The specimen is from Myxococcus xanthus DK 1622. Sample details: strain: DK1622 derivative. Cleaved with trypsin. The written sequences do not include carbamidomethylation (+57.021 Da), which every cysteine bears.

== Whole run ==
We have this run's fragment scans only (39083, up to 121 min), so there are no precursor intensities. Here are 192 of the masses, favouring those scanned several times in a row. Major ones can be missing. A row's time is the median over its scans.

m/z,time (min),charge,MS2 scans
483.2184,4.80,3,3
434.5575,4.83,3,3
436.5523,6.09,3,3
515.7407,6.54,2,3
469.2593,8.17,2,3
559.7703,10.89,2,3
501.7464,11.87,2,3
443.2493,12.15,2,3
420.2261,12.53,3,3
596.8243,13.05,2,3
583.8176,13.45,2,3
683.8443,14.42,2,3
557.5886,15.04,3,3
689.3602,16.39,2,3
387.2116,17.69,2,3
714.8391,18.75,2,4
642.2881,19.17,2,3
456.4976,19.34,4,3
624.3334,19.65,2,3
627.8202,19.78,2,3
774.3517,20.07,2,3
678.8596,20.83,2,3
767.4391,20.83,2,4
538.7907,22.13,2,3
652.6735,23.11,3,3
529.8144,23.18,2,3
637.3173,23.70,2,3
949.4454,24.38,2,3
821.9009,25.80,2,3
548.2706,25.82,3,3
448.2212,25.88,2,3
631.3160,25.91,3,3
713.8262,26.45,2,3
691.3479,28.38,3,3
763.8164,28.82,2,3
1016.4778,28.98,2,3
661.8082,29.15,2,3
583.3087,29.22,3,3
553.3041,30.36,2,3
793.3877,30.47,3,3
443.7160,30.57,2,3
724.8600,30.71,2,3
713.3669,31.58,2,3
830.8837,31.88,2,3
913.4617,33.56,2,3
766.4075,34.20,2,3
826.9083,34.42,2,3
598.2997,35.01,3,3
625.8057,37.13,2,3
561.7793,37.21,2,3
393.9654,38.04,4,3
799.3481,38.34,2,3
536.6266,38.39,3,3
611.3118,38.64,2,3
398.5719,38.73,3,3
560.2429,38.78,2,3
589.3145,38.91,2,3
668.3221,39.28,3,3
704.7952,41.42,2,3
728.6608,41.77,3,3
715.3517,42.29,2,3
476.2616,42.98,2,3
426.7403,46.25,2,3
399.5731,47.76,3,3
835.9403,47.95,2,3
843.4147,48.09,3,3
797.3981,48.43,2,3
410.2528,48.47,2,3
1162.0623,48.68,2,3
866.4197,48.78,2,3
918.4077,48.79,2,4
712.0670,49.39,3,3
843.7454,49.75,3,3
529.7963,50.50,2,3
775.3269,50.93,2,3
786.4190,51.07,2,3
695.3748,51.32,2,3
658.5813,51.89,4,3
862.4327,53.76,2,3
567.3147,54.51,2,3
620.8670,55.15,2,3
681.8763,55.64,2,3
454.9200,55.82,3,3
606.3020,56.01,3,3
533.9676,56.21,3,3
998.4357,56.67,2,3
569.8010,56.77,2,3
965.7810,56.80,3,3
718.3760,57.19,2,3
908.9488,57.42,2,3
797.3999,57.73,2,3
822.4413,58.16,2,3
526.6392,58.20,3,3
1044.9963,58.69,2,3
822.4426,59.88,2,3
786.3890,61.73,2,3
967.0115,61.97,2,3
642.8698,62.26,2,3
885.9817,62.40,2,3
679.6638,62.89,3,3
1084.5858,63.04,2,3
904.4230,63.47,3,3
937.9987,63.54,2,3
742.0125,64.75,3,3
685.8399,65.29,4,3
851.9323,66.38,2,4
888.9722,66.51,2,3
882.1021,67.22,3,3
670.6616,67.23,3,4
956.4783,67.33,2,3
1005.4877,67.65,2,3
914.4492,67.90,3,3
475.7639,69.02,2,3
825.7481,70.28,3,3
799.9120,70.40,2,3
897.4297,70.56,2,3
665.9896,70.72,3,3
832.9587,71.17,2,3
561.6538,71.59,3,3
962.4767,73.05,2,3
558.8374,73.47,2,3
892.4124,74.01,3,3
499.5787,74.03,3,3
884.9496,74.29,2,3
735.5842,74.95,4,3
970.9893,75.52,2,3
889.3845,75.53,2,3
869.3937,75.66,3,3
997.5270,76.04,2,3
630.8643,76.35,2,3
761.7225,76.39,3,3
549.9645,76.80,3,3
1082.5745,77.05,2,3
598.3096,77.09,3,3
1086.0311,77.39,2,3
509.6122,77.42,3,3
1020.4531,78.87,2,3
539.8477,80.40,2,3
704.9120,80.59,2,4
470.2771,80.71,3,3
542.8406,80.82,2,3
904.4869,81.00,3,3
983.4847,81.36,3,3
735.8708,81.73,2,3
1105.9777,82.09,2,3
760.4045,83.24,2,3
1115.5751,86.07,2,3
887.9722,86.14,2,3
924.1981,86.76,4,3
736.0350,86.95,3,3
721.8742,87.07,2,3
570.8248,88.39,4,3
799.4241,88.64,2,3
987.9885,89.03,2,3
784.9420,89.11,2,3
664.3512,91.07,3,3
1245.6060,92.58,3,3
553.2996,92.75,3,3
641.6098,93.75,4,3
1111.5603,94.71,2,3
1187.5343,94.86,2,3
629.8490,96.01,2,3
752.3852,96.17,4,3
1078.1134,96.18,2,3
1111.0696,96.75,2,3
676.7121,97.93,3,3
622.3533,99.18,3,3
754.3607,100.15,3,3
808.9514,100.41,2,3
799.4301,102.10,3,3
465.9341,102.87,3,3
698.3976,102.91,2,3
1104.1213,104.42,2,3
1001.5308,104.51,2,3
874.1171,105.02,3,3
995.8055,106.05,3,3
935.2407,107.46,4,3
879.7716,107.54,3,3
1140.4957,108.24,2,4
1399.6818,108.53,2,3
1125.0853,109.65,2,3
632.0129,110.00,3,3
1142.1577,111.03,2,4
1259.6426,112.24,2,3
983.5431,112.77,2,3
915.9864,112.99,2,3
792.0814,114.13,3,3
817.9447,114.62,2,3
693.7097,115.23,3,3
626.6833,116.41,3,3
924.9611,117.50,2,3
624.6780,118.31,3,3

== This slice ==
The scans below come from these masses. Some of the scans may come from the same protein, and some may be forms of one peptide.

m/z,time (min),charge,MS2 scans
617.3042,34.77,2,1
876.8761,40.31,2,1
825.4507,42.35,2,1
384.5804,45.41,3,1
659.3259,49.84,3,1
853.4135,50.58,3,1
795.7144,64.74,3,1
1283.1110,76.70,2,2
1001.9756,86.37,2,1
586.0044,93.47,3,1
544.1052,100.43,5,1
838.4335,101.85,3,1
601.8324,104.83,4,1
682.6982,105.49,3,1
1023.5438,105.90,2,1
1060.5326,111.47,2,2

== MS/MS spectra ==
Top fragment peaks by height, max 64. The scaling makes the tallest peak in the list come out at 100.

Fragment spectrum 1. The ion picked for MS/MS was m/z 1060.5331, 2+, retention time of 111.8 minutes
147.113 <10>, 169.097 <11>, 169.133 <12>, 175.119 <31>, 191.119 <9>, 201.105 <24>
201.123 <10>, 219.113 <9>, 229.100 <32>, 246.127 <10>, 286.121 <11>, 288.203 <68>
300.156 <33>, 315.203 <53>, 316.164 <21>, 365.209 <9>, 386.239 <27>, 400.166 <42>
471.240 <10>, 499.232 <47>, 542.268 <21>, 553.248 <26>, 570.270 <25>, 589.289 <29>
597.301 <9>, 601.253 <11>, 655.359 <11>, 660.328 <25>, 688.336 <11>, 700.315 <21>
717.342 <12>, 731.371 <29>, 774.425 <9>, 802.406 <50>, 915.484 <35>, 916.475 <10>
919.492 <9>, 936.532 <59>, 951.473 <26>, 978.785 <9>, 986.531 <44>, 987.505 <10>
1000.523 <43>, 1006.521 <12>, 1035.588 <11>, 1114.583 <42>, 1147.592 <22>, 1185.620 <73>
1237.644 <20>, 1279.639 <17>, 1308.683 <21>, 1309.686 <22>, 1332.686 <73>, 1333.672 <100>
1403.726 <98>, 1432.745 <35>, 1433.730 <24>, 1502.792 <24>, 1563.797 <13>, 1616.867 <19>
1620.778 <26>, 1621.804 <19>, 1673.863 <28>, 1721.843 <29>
Ion assignments:
175.119 y1
191.119 a2
201.105 b2-H2O
219.113 b2
229.100 int(PM)
286.121 int(PMG)
288.203 y2
316.164 b3
400.166 int(PMGN)
499.232 int(PMGNV)
570.270 int(PMGNVA)
589.289 y5
601.253 b6-NH3
660.328 y6
700.315 b7-NH3
717.342 b7
731.371 y7
802.406 y8
915.484 y9
951.473 y19(2+)
986.531 y10
1114.583 y11
1185.620 y12
1332.686 y13
1403.726 y14
1502.792 y15
1673.863 y17
Possible peptides: {"AFPMGNVAFAQALAAAGEDLR": 0.99}
Source protein: Conserved domain protein (MXAN_0045, Q1DG95)

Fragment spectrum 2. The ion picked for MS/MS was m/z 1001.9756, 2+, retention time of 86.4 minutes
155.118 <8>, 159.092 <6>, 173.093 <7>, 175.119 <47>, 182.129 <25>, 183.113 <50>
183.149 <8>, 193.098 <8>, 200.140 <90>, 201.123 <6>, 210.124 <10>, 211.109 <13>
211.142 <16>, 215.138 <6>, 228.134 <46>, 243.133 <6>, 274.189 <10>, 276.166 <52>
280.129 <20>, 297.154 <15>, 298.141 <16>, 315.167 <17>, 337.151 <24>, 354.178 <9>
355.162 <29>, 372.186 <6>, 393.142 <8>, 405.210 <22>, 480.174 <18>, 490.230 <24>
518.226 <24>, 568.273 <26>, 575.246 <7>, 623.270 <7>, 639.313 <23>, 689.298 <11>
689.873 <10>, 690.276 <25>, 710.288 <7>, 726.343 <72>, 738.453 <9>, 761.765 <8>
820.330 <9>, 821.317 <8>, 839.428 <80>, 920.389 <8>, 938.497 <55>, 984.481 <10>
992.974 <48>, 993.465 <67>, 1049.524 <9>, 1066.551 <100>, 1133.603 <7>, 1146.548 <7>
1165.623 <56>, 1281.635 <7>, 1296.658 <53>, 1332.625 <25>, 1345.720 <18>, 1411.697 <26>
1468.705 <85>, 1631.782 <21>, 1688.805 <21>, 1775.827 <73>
Ion assignments:
175.119 y1
183.113 int(LS-H2O)
200.140 a2
201.123 int(LS)
210.124 b2-H2O
211.109 b2-NH3
228.134 b2
276.166 y2
297.154 b3-H2O
298.141 b3-NH3
315.167 b3
354.178 b4-H2O
355.162 b4-NH3
372.186 b4
393.142 int(GYGD)
405.210 y3
518.226 b5-NH3
568.273 y4
575.246 b6-NH3
639.313 y5
689.298 b7-H2O
690.276 b7-NH3
726.343 y6
820.330 b8-H2O
821.317 b8-NH3
839.428 y7
920.389 b9-NH3
938.497 y8
992.974 precursor-H2O(2+)
993.465 precursor-NH3(2+)
1049.524 y9-NH3
1066.551 y9
1165.623 y10
1296.658 y11
1411.697 y12
1468.705 y13
1631.782 y14
1688.805 y15
1775.827 y16
Possible peptides: {"QVSGYGDMVQVLSAYETR": 0.90}
Source protein: DUF4440 domain-containing protein (MXAN_0769, Q1DE88)

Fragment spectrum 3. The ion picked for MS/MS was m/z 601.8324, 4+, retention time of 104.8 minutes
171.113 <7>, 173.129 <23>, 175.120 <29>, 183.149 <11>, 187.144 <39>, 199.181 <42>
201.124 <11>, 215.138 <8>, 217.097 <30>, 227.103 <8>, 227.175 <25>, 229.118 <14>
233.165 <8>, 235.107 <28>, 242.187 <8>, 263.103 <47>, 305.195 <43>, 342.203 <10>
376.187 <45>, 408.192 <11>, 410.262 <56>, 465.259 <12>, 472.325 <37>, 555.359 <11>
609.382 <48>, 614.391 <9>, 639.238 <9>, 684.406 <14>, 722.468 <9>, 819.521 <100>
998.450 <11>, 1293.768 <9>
Ion assignments:
171.113 int(LG)
175.120 y1
199.181 int(LL-CO)
201.124 int(DL-CO)
227.175 int(LL)
229.118 int(DL)
235.107 a2
263.103 b2
305.195 y5(2+)
342.203 int(DLL)
376.187 b3
410.262 y7(2+)
472.325 y4
609.382 y5
722.468 y6
819.521 y7
1293.768 y11
Possible peptides: {"FDLLLGEEGHEVFVPLHALLR": 0.90}
Source protein: Uncharacterized protein (MXAN_5793, Q1D093)

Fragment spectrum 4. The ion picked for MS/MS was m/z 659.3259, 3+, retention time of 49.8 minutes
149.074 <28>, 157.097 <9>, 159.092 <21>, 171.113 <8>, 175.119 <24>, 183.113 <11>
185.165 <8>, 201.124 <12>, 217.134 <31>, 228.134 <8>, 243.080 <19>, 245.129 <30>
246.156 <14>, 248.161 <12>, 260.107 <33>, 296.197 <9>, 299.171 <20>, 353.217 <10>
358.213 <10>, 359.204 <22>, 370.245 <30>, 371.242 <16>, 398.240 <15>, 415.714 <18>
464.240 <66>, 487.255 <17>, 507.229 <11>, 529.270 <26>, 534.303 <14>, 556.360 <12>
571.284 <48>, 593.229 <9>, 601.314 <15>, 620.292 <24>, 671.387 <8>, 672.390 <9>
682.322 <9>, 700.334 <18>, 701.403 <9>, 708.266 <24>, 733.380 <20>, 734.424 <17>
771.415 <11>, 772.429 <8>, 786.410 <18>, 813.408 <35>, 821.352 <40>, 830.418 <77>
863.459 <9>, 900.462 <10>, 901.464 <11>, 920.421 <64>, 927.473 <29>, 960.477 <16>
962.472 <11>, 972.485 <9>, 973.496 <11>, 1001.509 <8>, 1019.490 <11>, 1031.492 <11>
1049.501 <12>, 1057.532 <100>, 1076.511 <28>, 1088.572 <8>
Ion assignments: -
Possible peptides: unknown

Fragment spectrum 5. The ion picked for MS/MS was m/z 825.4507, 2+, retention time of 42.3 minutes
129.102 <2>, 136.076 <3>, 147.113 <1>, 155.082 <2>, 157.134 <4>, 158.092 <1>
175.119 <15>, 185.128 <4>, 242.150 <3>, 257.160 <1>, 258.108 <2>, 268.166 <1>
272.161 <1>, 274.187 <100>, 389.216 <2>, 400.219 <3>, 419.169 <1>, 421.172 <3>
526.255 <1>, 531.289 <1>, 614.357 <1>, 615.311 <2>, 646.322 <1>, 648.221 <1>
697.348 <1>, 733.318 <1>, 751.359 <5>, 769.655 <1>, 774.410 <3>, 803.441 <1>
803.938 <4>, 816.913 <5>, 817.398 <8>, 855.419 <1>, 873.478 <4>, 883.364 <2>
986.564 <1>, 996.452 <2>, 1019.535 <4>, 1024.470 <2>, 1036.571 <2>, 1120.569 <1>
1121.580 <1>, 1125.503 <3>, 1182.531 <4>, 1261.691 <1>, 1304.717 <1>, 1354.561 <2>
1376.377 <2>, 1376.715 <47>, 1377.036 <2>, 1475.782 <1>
Ion assignments:
157.134 int(AL-CO)
158.092 y1-NH3
175.119 y1
185.128 int(AL)
242.150 int(LQ)
257.160 y2-NH3
272.161 b3
274.187 y2
389.216 y3
400.219 b4
614.357 b6
615.311 y5
1019.535 y9-NH3
1120.569 y10-NH3
1121.580 y10-NH3+i
1261.691 b12
1376.715 b13
1475.782 b14
Possible peptides: {"SALQLTPAPRPEDVR": 0.99}
Source protein: DUF4440 domain-containing protein (MXAN_0769, Q1DE88)

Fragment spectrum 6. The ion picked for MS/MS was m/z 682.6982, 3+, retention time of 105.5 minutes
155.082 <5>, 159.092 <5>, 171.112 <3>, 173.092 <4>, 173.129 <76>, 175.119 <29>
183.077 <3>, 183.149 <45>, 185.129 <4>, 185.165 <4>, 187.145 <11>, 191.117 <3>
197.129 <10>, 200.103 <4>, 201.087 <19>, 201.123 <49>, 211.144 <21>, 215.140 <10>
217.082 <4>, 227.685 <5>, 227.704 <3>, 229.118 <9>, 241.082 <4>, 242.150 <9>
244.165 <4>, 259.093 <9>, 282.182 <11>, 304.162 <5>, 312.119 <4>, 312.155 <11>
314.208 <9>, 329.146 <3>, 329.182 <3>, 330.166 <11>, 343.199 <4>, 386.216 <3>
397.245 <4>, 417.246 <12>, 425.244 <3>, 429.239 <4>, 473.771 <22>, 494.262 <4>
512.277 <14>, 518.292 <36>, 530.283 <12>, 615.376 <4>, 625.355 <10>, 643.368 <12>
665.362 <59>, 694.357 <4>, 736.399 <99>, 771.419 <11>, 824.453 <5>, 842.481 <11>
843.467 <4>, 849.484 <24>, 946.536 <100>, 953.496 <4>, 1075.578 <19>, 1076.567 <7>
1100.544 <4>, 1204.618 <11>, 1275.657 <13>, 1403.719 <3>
Ion assignments:
173.092 int(AE-CO)
173.129 a2
175.119 y1
183.077 int(AE-H2O)
183.149 int(PI-CO)
185.129 int(IA)
187.145 int(TL-CO)
197.129 int(TL-H2O)
200.103 int(QA)
201.087 int(AE)
201.123 b2
211.144 int(PI)
215.140 int(TL)
217.082 int(DT)
229.118 int(LD)
241.082 int(EE-H2O)
242.150 int(LQ)
259.093 int(EE)
282.182 int(PIA)
304.162 y2
312.155 int(LDT-H2O)
314.208 b3
329.146 int(QAE)
330.166 int(LDT)
343.199 int(TLQ)
417.246 y3
425.244 y7(2+)
429.239 b4
473.771 y8(2+)
512.277 b5-H2O
518.292 y4
530.283 b5
615.376 a6
625.355 b6-H2O
643.368 b6
665.362 y5
736.399 y6
771.419 b7
824.453 b8-H2O
849.484 y7
946.536 y8
953.496 b9-H2O
1075.578 y9
1100.544 b10
1204.618 y10
1275.657 y11
1403.719 y12
Possible peptides: {"SLLDTLQAEEPIAFTLER": 0.99}
Source protein: Uncharacterized protein (MXAN_5793, Q1D093)

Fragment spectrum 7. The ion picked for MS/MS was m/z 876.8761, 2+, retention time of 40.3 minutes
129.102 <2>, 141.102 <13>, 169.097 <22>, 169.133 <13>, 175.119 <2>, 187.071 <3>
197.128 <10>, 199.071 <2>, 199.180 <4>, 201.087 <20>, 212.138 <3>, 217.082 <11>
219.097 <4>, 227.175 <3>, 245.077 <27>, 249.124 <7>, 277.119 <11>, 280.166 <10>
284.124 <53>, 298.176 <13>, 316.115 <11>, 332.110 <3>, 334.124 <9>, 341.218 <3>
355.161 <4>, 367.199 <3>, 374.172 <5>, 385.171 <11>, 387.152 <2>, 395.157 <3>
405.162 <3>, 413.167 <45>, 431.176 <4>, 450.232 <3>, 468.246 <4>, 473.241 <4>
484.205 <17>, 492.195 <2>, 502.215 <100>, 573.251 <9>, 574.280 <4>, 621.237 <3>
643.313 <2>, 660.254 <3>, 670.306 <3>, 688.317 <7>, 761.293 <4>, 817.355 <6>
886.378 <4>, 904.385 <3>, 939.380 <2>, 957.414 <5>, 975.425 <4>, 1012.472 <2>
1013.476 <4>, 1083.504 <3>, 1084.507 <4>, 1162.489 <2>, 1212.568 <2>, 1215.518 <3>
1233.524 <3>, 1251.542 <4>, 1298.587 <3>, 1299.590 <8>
Ion assignments:
201.087 y2-H2O
219.097 y2
249.124 a2
277.119 b2
280.166 int(PVT-H2O)
284.124 int(PAD)
298.176 int(PVT)
316.115 y3-H2O
332.110 int(SDE)
334.124 y3
355.161 int(APAD)
374.172 b3
385.171 int(ESAP)
387.152 y4-H2O
405.162 y4
413.167 int(PADE)
473.241 b4
484.205 y5-H2O
502.215 y5
573.251 y6
574.280 b5
643.313 b6-H2O
1162.489 b11-H2O
1233.524 b12-H2O
1251.542 b12
Possible peptides: {"FEPVTSTSDESAPADEA": 0.99}
Source protein: Uncharacterized protein (MXAN_5793, Q1D093)

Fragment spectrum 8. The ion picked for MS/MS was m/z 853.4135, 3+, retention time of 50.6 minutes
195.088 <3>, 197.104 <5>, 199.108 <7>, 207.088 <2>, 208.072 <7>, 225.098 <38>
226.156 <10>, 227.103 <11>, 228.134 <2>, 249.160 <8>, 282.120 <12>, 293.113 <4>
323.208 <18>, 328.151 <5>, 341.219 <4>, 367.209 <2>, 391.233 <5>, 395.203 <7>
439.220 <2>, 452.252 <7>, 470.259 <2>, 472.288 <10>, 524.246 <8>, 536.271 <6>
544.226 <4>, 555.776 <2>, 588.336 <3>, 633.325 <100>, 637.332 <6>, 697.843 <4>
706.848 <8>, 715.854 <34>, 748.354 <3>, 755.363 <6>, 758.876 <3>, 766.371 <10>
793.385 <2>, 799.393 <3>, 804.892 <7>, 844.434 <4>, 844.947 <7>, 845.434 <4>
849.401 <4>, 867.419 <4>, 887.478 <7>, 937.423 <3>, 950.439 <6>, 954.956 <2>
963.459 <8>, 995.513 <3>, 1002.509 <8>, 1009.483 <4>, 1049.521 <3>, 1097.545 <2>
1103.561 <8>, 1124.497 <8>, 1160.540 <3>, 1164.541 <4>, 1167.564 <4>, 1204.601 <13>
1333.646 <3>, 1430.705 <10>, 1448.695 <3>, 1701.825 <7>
Ion assignments:
195.088 int(HG)
197.104 a2
207.088 b2-H2O
225.098 b2
226.156 int(PK)
228.134 int(NL)
282.120 b3
293.113 y2-H2O
323.208 int(PPK)
367.209 a4
395.203 b4
439.220 y3
452.252 int(PPKE)
524.246 b5
536.271 y4
555.776 b10(2+)
633.325 y5
637.332 b6
697.843 b13(2+)
715.854 y13-H2O(2+)
748.354 y6
755.363 b14(2+)
766.371 b7
804.892 b15(2+)
849.401 y7
867.419 b8
950.439 y8
954.956 b18-NH3(2+)
963.459 b18(2+)
995.513 b9
1009.483 y18-NH3(2+)
1049.521 y9
1164.541 y10
1167.564 b11
1448.695 y13
Possible peptides: {"SHGLELETKN(+0.98)GNLDVTTDPPKEY": 0.99}
Source protein: Uncharacterized protein (MXAN_5046, Q1D2C2)

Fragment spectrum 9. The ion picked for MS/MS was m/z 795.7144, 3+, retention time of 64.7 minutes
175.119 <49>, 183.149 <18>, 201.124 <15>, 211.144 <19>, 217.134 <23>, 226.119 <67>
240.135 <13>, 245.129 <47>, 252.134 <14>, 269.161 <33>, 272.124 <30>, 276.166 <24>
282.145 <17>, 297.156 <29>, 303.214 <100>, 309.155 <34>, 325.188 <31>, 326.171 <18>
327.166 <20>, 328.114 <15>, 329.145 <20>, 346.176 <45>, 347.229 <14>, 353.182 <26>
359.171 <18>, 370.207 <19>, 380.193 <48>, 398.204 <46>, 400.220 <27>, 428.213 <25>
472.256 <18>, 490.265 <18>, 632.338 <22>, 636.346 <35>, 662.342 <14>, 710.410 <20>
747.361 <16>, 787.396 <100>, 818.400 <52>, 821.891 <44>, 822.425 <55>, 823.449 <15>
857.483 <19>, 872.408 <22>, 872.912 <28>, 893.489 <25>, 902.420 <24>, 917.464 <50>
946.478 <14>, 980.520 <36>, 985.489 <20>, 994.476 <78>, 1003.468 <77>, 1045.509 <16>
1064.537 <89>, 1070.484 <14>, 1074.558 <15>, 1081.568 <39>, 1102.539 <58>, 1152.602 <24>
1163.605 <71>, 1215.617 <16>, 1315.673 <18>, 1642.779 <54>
Ion assignments:
175.119 y1
217.134 int(PF-CO)
226.119 b3
240.135 int(PAA)
245.129 int(PF)
269.161 a4
297.156 b4
303.214 y2
328.114 int(PDD)
346.176 int(TPF)
370.207 a5
380.193 b5-H2O
398.204 b5
636.346 y5
821.891 y15(2+)
822.425 b9-H2O
872.408 y16(2+)
872.912 y16(2+)+i
893.489 y8
980.520 y9
994.476 y18(2+)
1064.537 y10-NH3
1070.484 b11
1081.568 y10
1152.602 y11
1315.673 y12
1642.779 y15
Possible peptides: {"GPAATPFTPDDYATSASVAFDKR": 0.99}
Source protein: DUF4440 domain-containing protein (MXAN_0769, Q1DE88)

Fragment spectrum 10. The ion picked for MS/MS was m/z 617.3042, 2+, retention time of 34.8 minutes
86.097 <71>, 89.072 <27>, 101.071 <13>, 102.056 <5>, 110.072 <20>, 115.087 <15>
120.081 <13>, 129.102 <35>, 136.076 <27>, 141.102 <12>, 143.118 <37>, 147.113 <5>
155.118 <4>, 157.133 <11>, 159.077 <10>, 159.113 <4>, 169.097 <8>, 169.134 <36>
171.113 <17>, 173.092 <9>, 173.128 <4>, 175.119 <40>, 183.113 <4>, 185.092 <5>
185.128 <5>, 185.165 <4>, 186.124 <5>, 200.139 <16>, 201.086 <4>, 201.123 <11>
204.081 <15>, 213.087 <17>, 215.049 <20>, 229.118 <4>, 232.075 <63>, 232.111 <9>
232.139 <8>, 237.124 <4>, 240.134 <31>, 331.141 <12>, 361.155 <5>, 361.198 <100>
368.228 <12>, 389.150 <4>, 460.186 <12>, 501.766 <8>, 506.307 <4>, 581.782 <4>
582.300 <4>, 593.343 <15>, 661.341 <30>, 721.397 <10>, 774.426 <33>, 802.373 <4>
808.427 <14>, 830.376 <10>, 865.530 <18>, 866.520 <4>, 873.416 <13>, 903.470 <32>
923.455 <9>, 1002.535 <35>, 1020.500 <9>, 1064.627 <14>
Ion assignments:
86.097 imm. L/I
102.056 imm. E
143.118 int(LG-CO)
171.113 int(LG)
175.119 y1
201.123 int(VE-CO)
204.081 a2
229.118 int(VE)
232.075 b2
331.141 b3
361.198 y2
389.150 int(CVE)
460.186 b4
501.766 y8(2+)
581.782 y9(2+)
661.341 y5
774.426 y6
873.416 b8
903.470 y7
1002.535 y8
Possible peptides: {"ACVELGKDWR": 0.99}
Source protein: ATP-dependent protease subunit HslV (hslV, Q1D802)
Another precursor seems to contribute: GKEGHSAYPDSGASAIFR [z=3] - b2 186.124, y4 506.307, y5 593.343, y7 721.397, y8 808.427, b8 830.376, y9 923.455

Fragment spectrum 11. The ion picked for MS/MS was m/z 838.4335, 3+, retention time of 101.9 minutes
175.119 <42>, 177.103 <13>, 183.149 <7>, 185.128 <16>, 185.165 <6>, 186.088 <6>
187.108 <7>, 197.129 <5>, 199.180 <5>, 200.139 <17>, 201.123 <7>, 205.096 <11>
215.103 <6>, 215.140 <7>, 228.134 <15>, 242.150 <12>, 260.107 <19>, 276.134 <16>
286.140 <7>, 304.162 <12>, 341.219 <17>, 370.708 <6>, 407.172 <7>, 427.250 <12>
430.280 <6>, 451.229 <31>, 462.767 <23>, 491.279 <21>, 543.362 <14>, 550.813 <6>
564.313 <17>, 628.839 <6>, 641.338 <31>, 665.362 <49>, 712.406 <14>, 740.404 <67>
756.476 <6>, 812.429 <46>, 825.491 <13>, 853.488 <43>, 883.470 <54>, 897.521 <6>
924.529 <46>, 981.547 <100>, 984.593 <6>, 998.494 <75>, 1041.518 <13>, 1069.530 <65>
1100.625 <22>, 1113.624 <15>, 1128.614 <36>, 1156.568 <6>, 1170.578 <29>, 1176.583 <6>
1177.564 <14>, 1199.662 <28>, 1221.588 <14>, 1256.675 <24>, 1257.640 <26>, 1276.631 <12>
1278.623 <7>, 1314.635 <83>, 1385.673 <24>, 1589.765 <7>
Ion assignments:
175.119 y1
177.103 int(GF-CO)
185.128 int(LA)
186.088 int(GQ)
197.129 int(TL-H2O)
200.139 int(QV-CO)
205.096 int(GF)
215.140 int(TL)
228.134 int(QV)
242.150 int(LAG)
276.134 int(AGF)
304.162 y2
341.219 int(QVL)
370.708 b7(2+)
427.250 b8(2+)
451.229 y3
462.767 b9(2+)
491.279 b10(2+)
564.313 y4
628.839 b13(2+)
641.338 b6
665.362 y5
712.406 a7
740.404 b7
812.429 y6
825.491 a8
853.488 b8
883.470 y7
924.529 b9
981.547 b10
998.494 y8
1069.530 y9
1100.625 a11
1128.614 b11
1170.578 y10
1199.662 b12
1256.675 b13
1314.635 y12
1385.673 y13
1589.765 y15
Possible peptides: {"RLGEGQVLAGFAGSTADAFTLFER": 0.99}
Source protein: ATP-dependent protease subunit HslV (hslV, Q1D802)

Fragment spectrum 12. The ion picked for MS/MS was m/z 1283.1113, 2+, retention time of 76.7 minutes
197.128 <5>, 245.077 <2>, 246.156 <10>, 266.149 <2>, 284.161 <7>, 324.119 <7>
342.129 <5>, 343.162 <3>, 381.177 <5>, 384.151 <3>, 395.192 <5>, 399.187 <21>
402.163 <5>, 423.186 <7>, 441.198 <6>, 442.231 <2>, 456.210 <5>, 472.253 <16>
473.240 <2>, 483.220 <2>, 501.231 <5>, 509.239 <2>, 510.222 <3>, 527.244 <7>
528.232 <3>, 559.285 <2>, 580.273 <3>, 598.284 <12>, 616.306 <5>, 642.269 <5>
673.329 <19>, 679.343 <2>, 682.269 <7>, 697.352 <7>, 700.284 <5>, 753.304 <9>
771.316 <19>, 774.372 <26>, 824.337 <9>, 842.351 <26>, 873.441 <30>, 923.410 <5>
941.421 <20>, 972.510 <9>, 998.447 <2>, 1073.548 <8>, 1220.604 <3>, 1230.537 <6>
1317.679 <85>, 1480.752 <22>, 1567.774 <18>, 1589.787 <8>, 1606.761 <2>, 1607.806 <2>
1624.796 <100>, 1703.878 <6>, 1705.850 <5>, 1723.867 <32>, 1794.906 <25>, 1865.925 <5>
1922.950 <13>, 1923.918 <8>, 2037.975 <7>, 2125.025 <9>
Ion assignments:
197.128 int(PV)
245.077 b2
246.156 y2
266.149 int(PVS-H2O)
284.161 int(PVS)
324.119 b3-H2O
342.129 b3
399.187 int(DPVS)
423.186 b4-H2O
441.198 b4
456.210 int(PVSDG)
472.253 y4
509.239 int(YPFT)
510.222 b5-H2O
527.244 int(PVSDGA)
528.232 b5
559.285 y5
616.306 y6
673.329 y7
682.269 b7-H2O
700.284 b7
753.304 b8-H2O
771.316 b8
774.372 y8
824.337 b9-H2O
842.351 b9
873.441 y9
923.410 b10-H2O
941.421 b10
972.510 y10
998.447 b11
1073.548 y11
1230.537 b13-H2O
1317.679 y13
1480.752 y14
1567.774 y15
1624.796 y16
1705.850 y17-H2O
1723.867 y17
1794.906 y18
1865.925 y19
1922.950 y20
2037.975 y21
2125.025 y22
Possible peptides: {"EDPVSDGAAVGSYPFTVVTGGSPEAR": 0.99}
Source protein: Uncharacterized protein (MXAN_5046, Q1D2C2)

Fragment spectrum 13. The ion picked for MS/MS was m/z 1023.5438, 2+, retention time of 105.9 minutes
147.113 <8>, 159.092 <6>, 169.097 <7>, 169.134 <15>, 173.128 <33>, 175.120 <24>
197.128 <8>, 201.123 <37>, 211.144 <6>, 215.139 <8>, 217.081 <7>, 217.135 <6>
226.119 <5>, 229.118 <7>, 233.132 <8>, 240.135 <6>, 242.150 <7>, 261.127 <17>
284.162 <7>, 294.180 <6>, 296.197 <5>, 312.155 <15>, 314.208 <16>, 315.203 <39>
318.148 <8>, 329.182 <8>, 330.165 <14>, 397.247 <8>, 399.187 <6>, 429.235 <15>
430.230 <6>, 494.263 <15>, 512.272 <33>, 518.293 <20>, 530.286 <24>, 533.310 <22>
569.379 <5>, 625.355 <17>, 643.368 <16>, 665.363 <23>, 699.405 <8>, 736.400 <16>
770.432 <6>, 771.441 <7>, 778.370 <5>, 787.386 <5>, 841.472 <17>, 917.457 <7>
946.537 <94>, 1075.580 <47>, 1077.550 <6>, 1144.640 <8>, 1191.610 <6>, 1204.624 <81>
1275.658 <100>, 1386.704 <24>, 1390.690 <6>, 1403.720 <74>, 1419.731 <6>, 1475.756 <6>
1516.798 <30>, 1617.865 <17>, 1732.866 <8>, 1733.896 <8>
The same neutral mass as scan 6, in a different charge state and at about the same time. Shared peaks include scan 6's y4, y5, y6, y8, y9, y10, y11 and y12.
Ion assignments:
173.128 a2
175.120 y1
197.128 int(TL-H2O)
201.123 b2
211.144 int(PI)
215.139 int(TL)
217.081 int(DT)
229.118 int(LD)
242.150 int(LQ)
296.197 b3-H2O
312.155 int(LDT-H2O)
314.208 b3
330.165 int(LDT)
429.235 b4
512.272 b5-H2O
518.293 y4
530.286 b5
625.355 b6-H2O
643.368 b6
665.363 y5
736.400 y6
946.537 y8
1075.580 y9
1204.624 y10
1275.658 y11
1386.704 y12-NH3
1403.720 y12
1516.798 y13
1617.865 y14
1732.866 y15
Possible peptides: {"SLLDTLQAEEPIAFTLER": 0.99}
Source protein: Uncharacterized protein (MXAN_5793, Q1D093)

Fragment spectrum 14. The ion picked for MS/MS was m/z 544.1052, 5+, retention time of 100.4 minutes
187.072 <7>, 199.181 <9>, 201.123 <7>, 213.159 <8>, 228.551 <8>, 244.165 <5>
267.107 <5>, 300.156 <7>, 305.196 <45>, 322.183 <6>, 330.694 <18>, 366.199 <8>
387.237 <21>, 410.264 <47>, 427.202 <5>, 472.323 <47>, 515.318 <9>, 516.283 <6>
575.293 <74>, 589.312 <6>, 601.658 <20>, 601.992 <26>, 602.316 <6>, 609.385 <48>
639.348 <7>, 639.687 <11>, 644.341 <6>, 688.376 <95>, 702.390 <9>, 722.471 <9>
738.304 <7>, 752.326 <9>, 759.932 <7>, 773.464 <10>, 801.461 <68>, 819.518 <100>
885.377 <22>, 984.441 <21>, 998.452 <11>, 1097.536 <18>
Against scan 3, the neutral mass is about 312.19 Da heavier. The peaks in common include that scan's y4, y5, y5(2+), y6, y7 and y7(2+). Shifted by that mass: scan 3's b2 to 575.293 (b5 here), b3 to 688.376 (b6 here).
Ion assignments:
187.072 int(GE)
267.107 int(HE)
300.156 int(LGE)
305.196 y5(2+)
410.264 y7(2+)
472.323 y4
575.293 b5
601.658 y16(3+)
601.992 y16(3+)+i
609.385 y5
639.348 y17(3+)
639.687 y17(3+)+i
688.376 b6
722.471 y6
773.464 a7
801.461 b7
819.518 y7
Possible peptides: {"VGRFDLLLGEEGHEVFVPLHALLR": 0.90}
Source protein: Uncharacterized protein (MXAN_5793, Q1D093)

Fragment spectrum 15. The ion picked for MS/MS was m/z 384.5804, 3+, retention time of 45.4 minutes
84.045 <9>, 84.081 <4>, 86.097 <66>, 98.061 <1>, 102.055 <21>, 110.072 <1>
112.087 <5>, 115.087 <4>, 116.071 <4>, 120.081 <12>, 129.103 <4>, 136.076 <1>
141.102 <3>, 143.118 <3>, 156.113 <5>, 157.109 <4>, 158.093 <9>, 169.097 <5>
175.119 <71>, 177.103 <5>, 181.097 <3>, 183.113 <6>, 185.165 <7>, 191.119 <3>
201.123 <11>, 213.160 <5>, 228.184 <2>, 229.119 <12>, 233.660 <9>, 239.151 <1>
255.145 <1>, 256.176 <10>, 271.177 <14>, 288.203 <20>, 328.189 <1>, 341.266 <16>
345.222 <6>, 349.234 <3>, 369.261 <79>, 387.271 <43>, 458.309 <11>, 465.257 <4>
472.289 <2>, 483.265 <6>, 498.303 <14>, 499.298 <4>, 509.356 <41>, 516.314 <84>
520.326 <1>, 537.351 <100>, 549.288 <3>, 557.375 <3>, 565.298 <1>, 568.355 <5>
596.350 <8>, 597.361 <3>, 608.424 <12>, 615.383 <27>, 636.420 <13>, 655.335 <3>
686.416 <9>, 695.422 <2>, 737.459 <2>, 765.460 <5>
Ion assignments:
84.045 imm. E-H2O
86.097 imm. L/I
102.055 imm. E
112.087 imm. R-NH3
141.102 int(PA-CO)
157.109 y1-H2O
158.093 y1-NH3
169.097 int(PA)
175.119 y1
185.165 int(VI-CO)
201.123 int(VE-CO)
213.160 int(VI)
228.184 a2
229.119 int(VE)
233.660 b4(2+)
239.151 b2-NH3
256.176 b2
271.177 y2-NH3
288.203 y2
328.189 int(VEV)
341.266 a3
369.261 b3
387.271 y3
498.303 y4-H2O
509.356 a5
516.314 y4
520.326 b5-NH3
537.351 b5
608.424 a6
615.383 y5
636.420 b6
686.416 y6
765.460 b7
Possible peptides: {"RVIPAVEVIR": 0.99}
Source protein: Uncharacterized protein (MXAN_5793, Q1D093)

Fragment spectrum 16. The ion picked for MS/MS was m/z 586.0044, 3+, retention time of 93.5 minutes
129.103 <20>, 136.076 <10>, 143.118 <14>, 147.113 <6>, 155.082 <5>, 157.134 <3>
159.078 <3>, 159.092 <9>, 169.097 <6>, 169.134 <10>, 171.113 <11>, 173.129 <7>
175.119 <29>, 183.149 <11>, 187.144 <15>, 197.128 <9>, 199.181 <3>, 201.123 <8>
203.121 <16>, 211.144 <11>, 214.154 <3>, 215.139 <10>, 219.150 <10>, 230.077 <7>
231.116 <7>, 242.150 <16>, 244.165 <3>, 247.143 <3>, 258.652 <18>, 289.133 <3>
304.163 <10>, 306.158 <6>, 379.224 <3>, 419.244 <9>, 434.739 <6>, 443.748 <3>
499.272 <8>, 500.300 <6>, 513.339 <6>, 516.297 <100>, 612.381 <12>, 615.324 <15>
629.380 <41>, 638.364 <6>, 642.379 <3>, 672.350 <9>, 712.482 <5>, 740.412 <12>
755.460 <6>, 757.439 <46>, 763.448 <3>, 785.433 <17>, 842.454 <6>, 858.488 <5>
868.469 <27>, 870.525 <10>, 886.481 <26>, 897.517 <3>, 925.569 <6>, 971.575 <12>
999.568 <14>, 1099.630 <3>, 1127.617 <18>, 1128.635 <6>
Ion assignments:
143.118 int(GI-CO)
171.113 int(GI)
175.119 y1
183.149 int(LP-CO)
187.144 int(IT-CO)
197.128 int(IT-H2O)
203.121 a2
211.144 int(LP)
214.154 int(LQ-CO)
215.139 int(IT)
231.116 b2
242.150 int(LQ)
258.652 y4(2+)
289.133 y2-NH3
306.158 y2
379.224 y6(2+)
419.244 y3
434.739 b8-H2O(2+)
443.748 b8(2+)
499.272 y4-NH3
500.300 b4
516.297 y4
615.324 b5
629.380 y5
672.350 b6
740.412 y6-NH3
757.439 y6
763.448 y13(2+)
785.433 b7
858.488 a8
868.469 b8-H2O
870.525 y7
886.481 b8
971.575 y8
999.568 b9
1099.630 a10
1127.617 b10
Possible peptides: {"MVLRN(+0.98)GITLQLPLMR": 0.98}
Source protein: Uncharacterized protein (MXAN_5793, Q1D093)

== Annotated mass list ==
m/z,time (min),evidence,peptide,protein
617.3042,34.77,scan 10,ACVELGKDWR,hslV
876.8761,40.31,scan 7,FEPVTSTSDESAPADEA,Uncharacterized protein (Q1D093)
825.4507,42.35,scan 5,SALQLTPAPRPEDVR,DUF4440 domain-containing protein (Q1DE88)
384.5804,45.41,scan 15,RVIPAVEVIR,Uncharacterized protein (Q1D093)
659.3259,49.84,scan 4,unknown,-
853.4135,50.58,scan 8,SHGLELETKN(+0.98)GNLDVTTDPPKEY,Uncharacterized protein (Q1D2C2)
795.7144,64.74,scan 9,GPAATPFTPDDYATSASVAFDKR,DUF4440 domain-containing protein (Q1DE88)
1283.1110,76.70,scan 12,EDPVSDGAAVGSYPFTVVTGGSPEAR,Uncharacterized protein (Q1D2C2)
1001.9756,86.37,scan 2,QVSGYGDMVQVLSAYETR,DUF4440 domain-containing protein (Q1DE88)
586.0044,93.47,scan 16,MVLRN(+0.98)GITLQLPLMR,Uncharacterized protein (Q1D093)
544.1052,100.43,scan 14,VGRFDLLLGEEGHEVFVPLHALLR,Uncharacterized protein (Q1D093)
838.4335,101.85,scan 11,RLGEGQVLAGFAGSTADAFTLFER,hslV
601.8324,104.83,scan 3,FDLLLGEEGHEVFVPLHALLR,Uncharacterized protein (Q1D093)
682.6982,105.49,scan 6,SLLDTLQAEEPIAFTLER,Uncharacterized protein (Q1D093)
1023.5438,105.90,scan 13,SLLDTLQAEEPIAFTLER,Uncharacterized protein (Q1D093)
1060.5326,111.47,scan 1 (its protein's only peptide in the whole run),AFPMGNVAFAQALAAAGEDLR,Conserved domain protein (Q1DG95) (rests on one peptide)

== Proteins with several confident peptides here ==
- Scans 2, 5 and 9: 3 peptides of DUF4440 domain-containing protein (MXAN_0769, Q1DE88). These scans cover residues 10-24, 71-93 and 103-120 of its 168 residues.
- Scans 3, 6, 7, 13, 14, 15 and 16: 6 peptides of Uncharacterized protein (MXAN_5793, Q1D093). These scans cover residues 8-17, 260-277 and 340-395 of its 395 residues.
- Scans 8 and 12: 2 peptides of Uncharacterized protein (MXAN_5046, Q1D2C2). These scans cover residues 91-139 of its 139 residues.
- Scans 10 and 11: 2 peptides of ATP-dependent protease subunit HslV (hslV, Q1D802). These scans cover residues 40-63 and 78-87 of its 175 residues.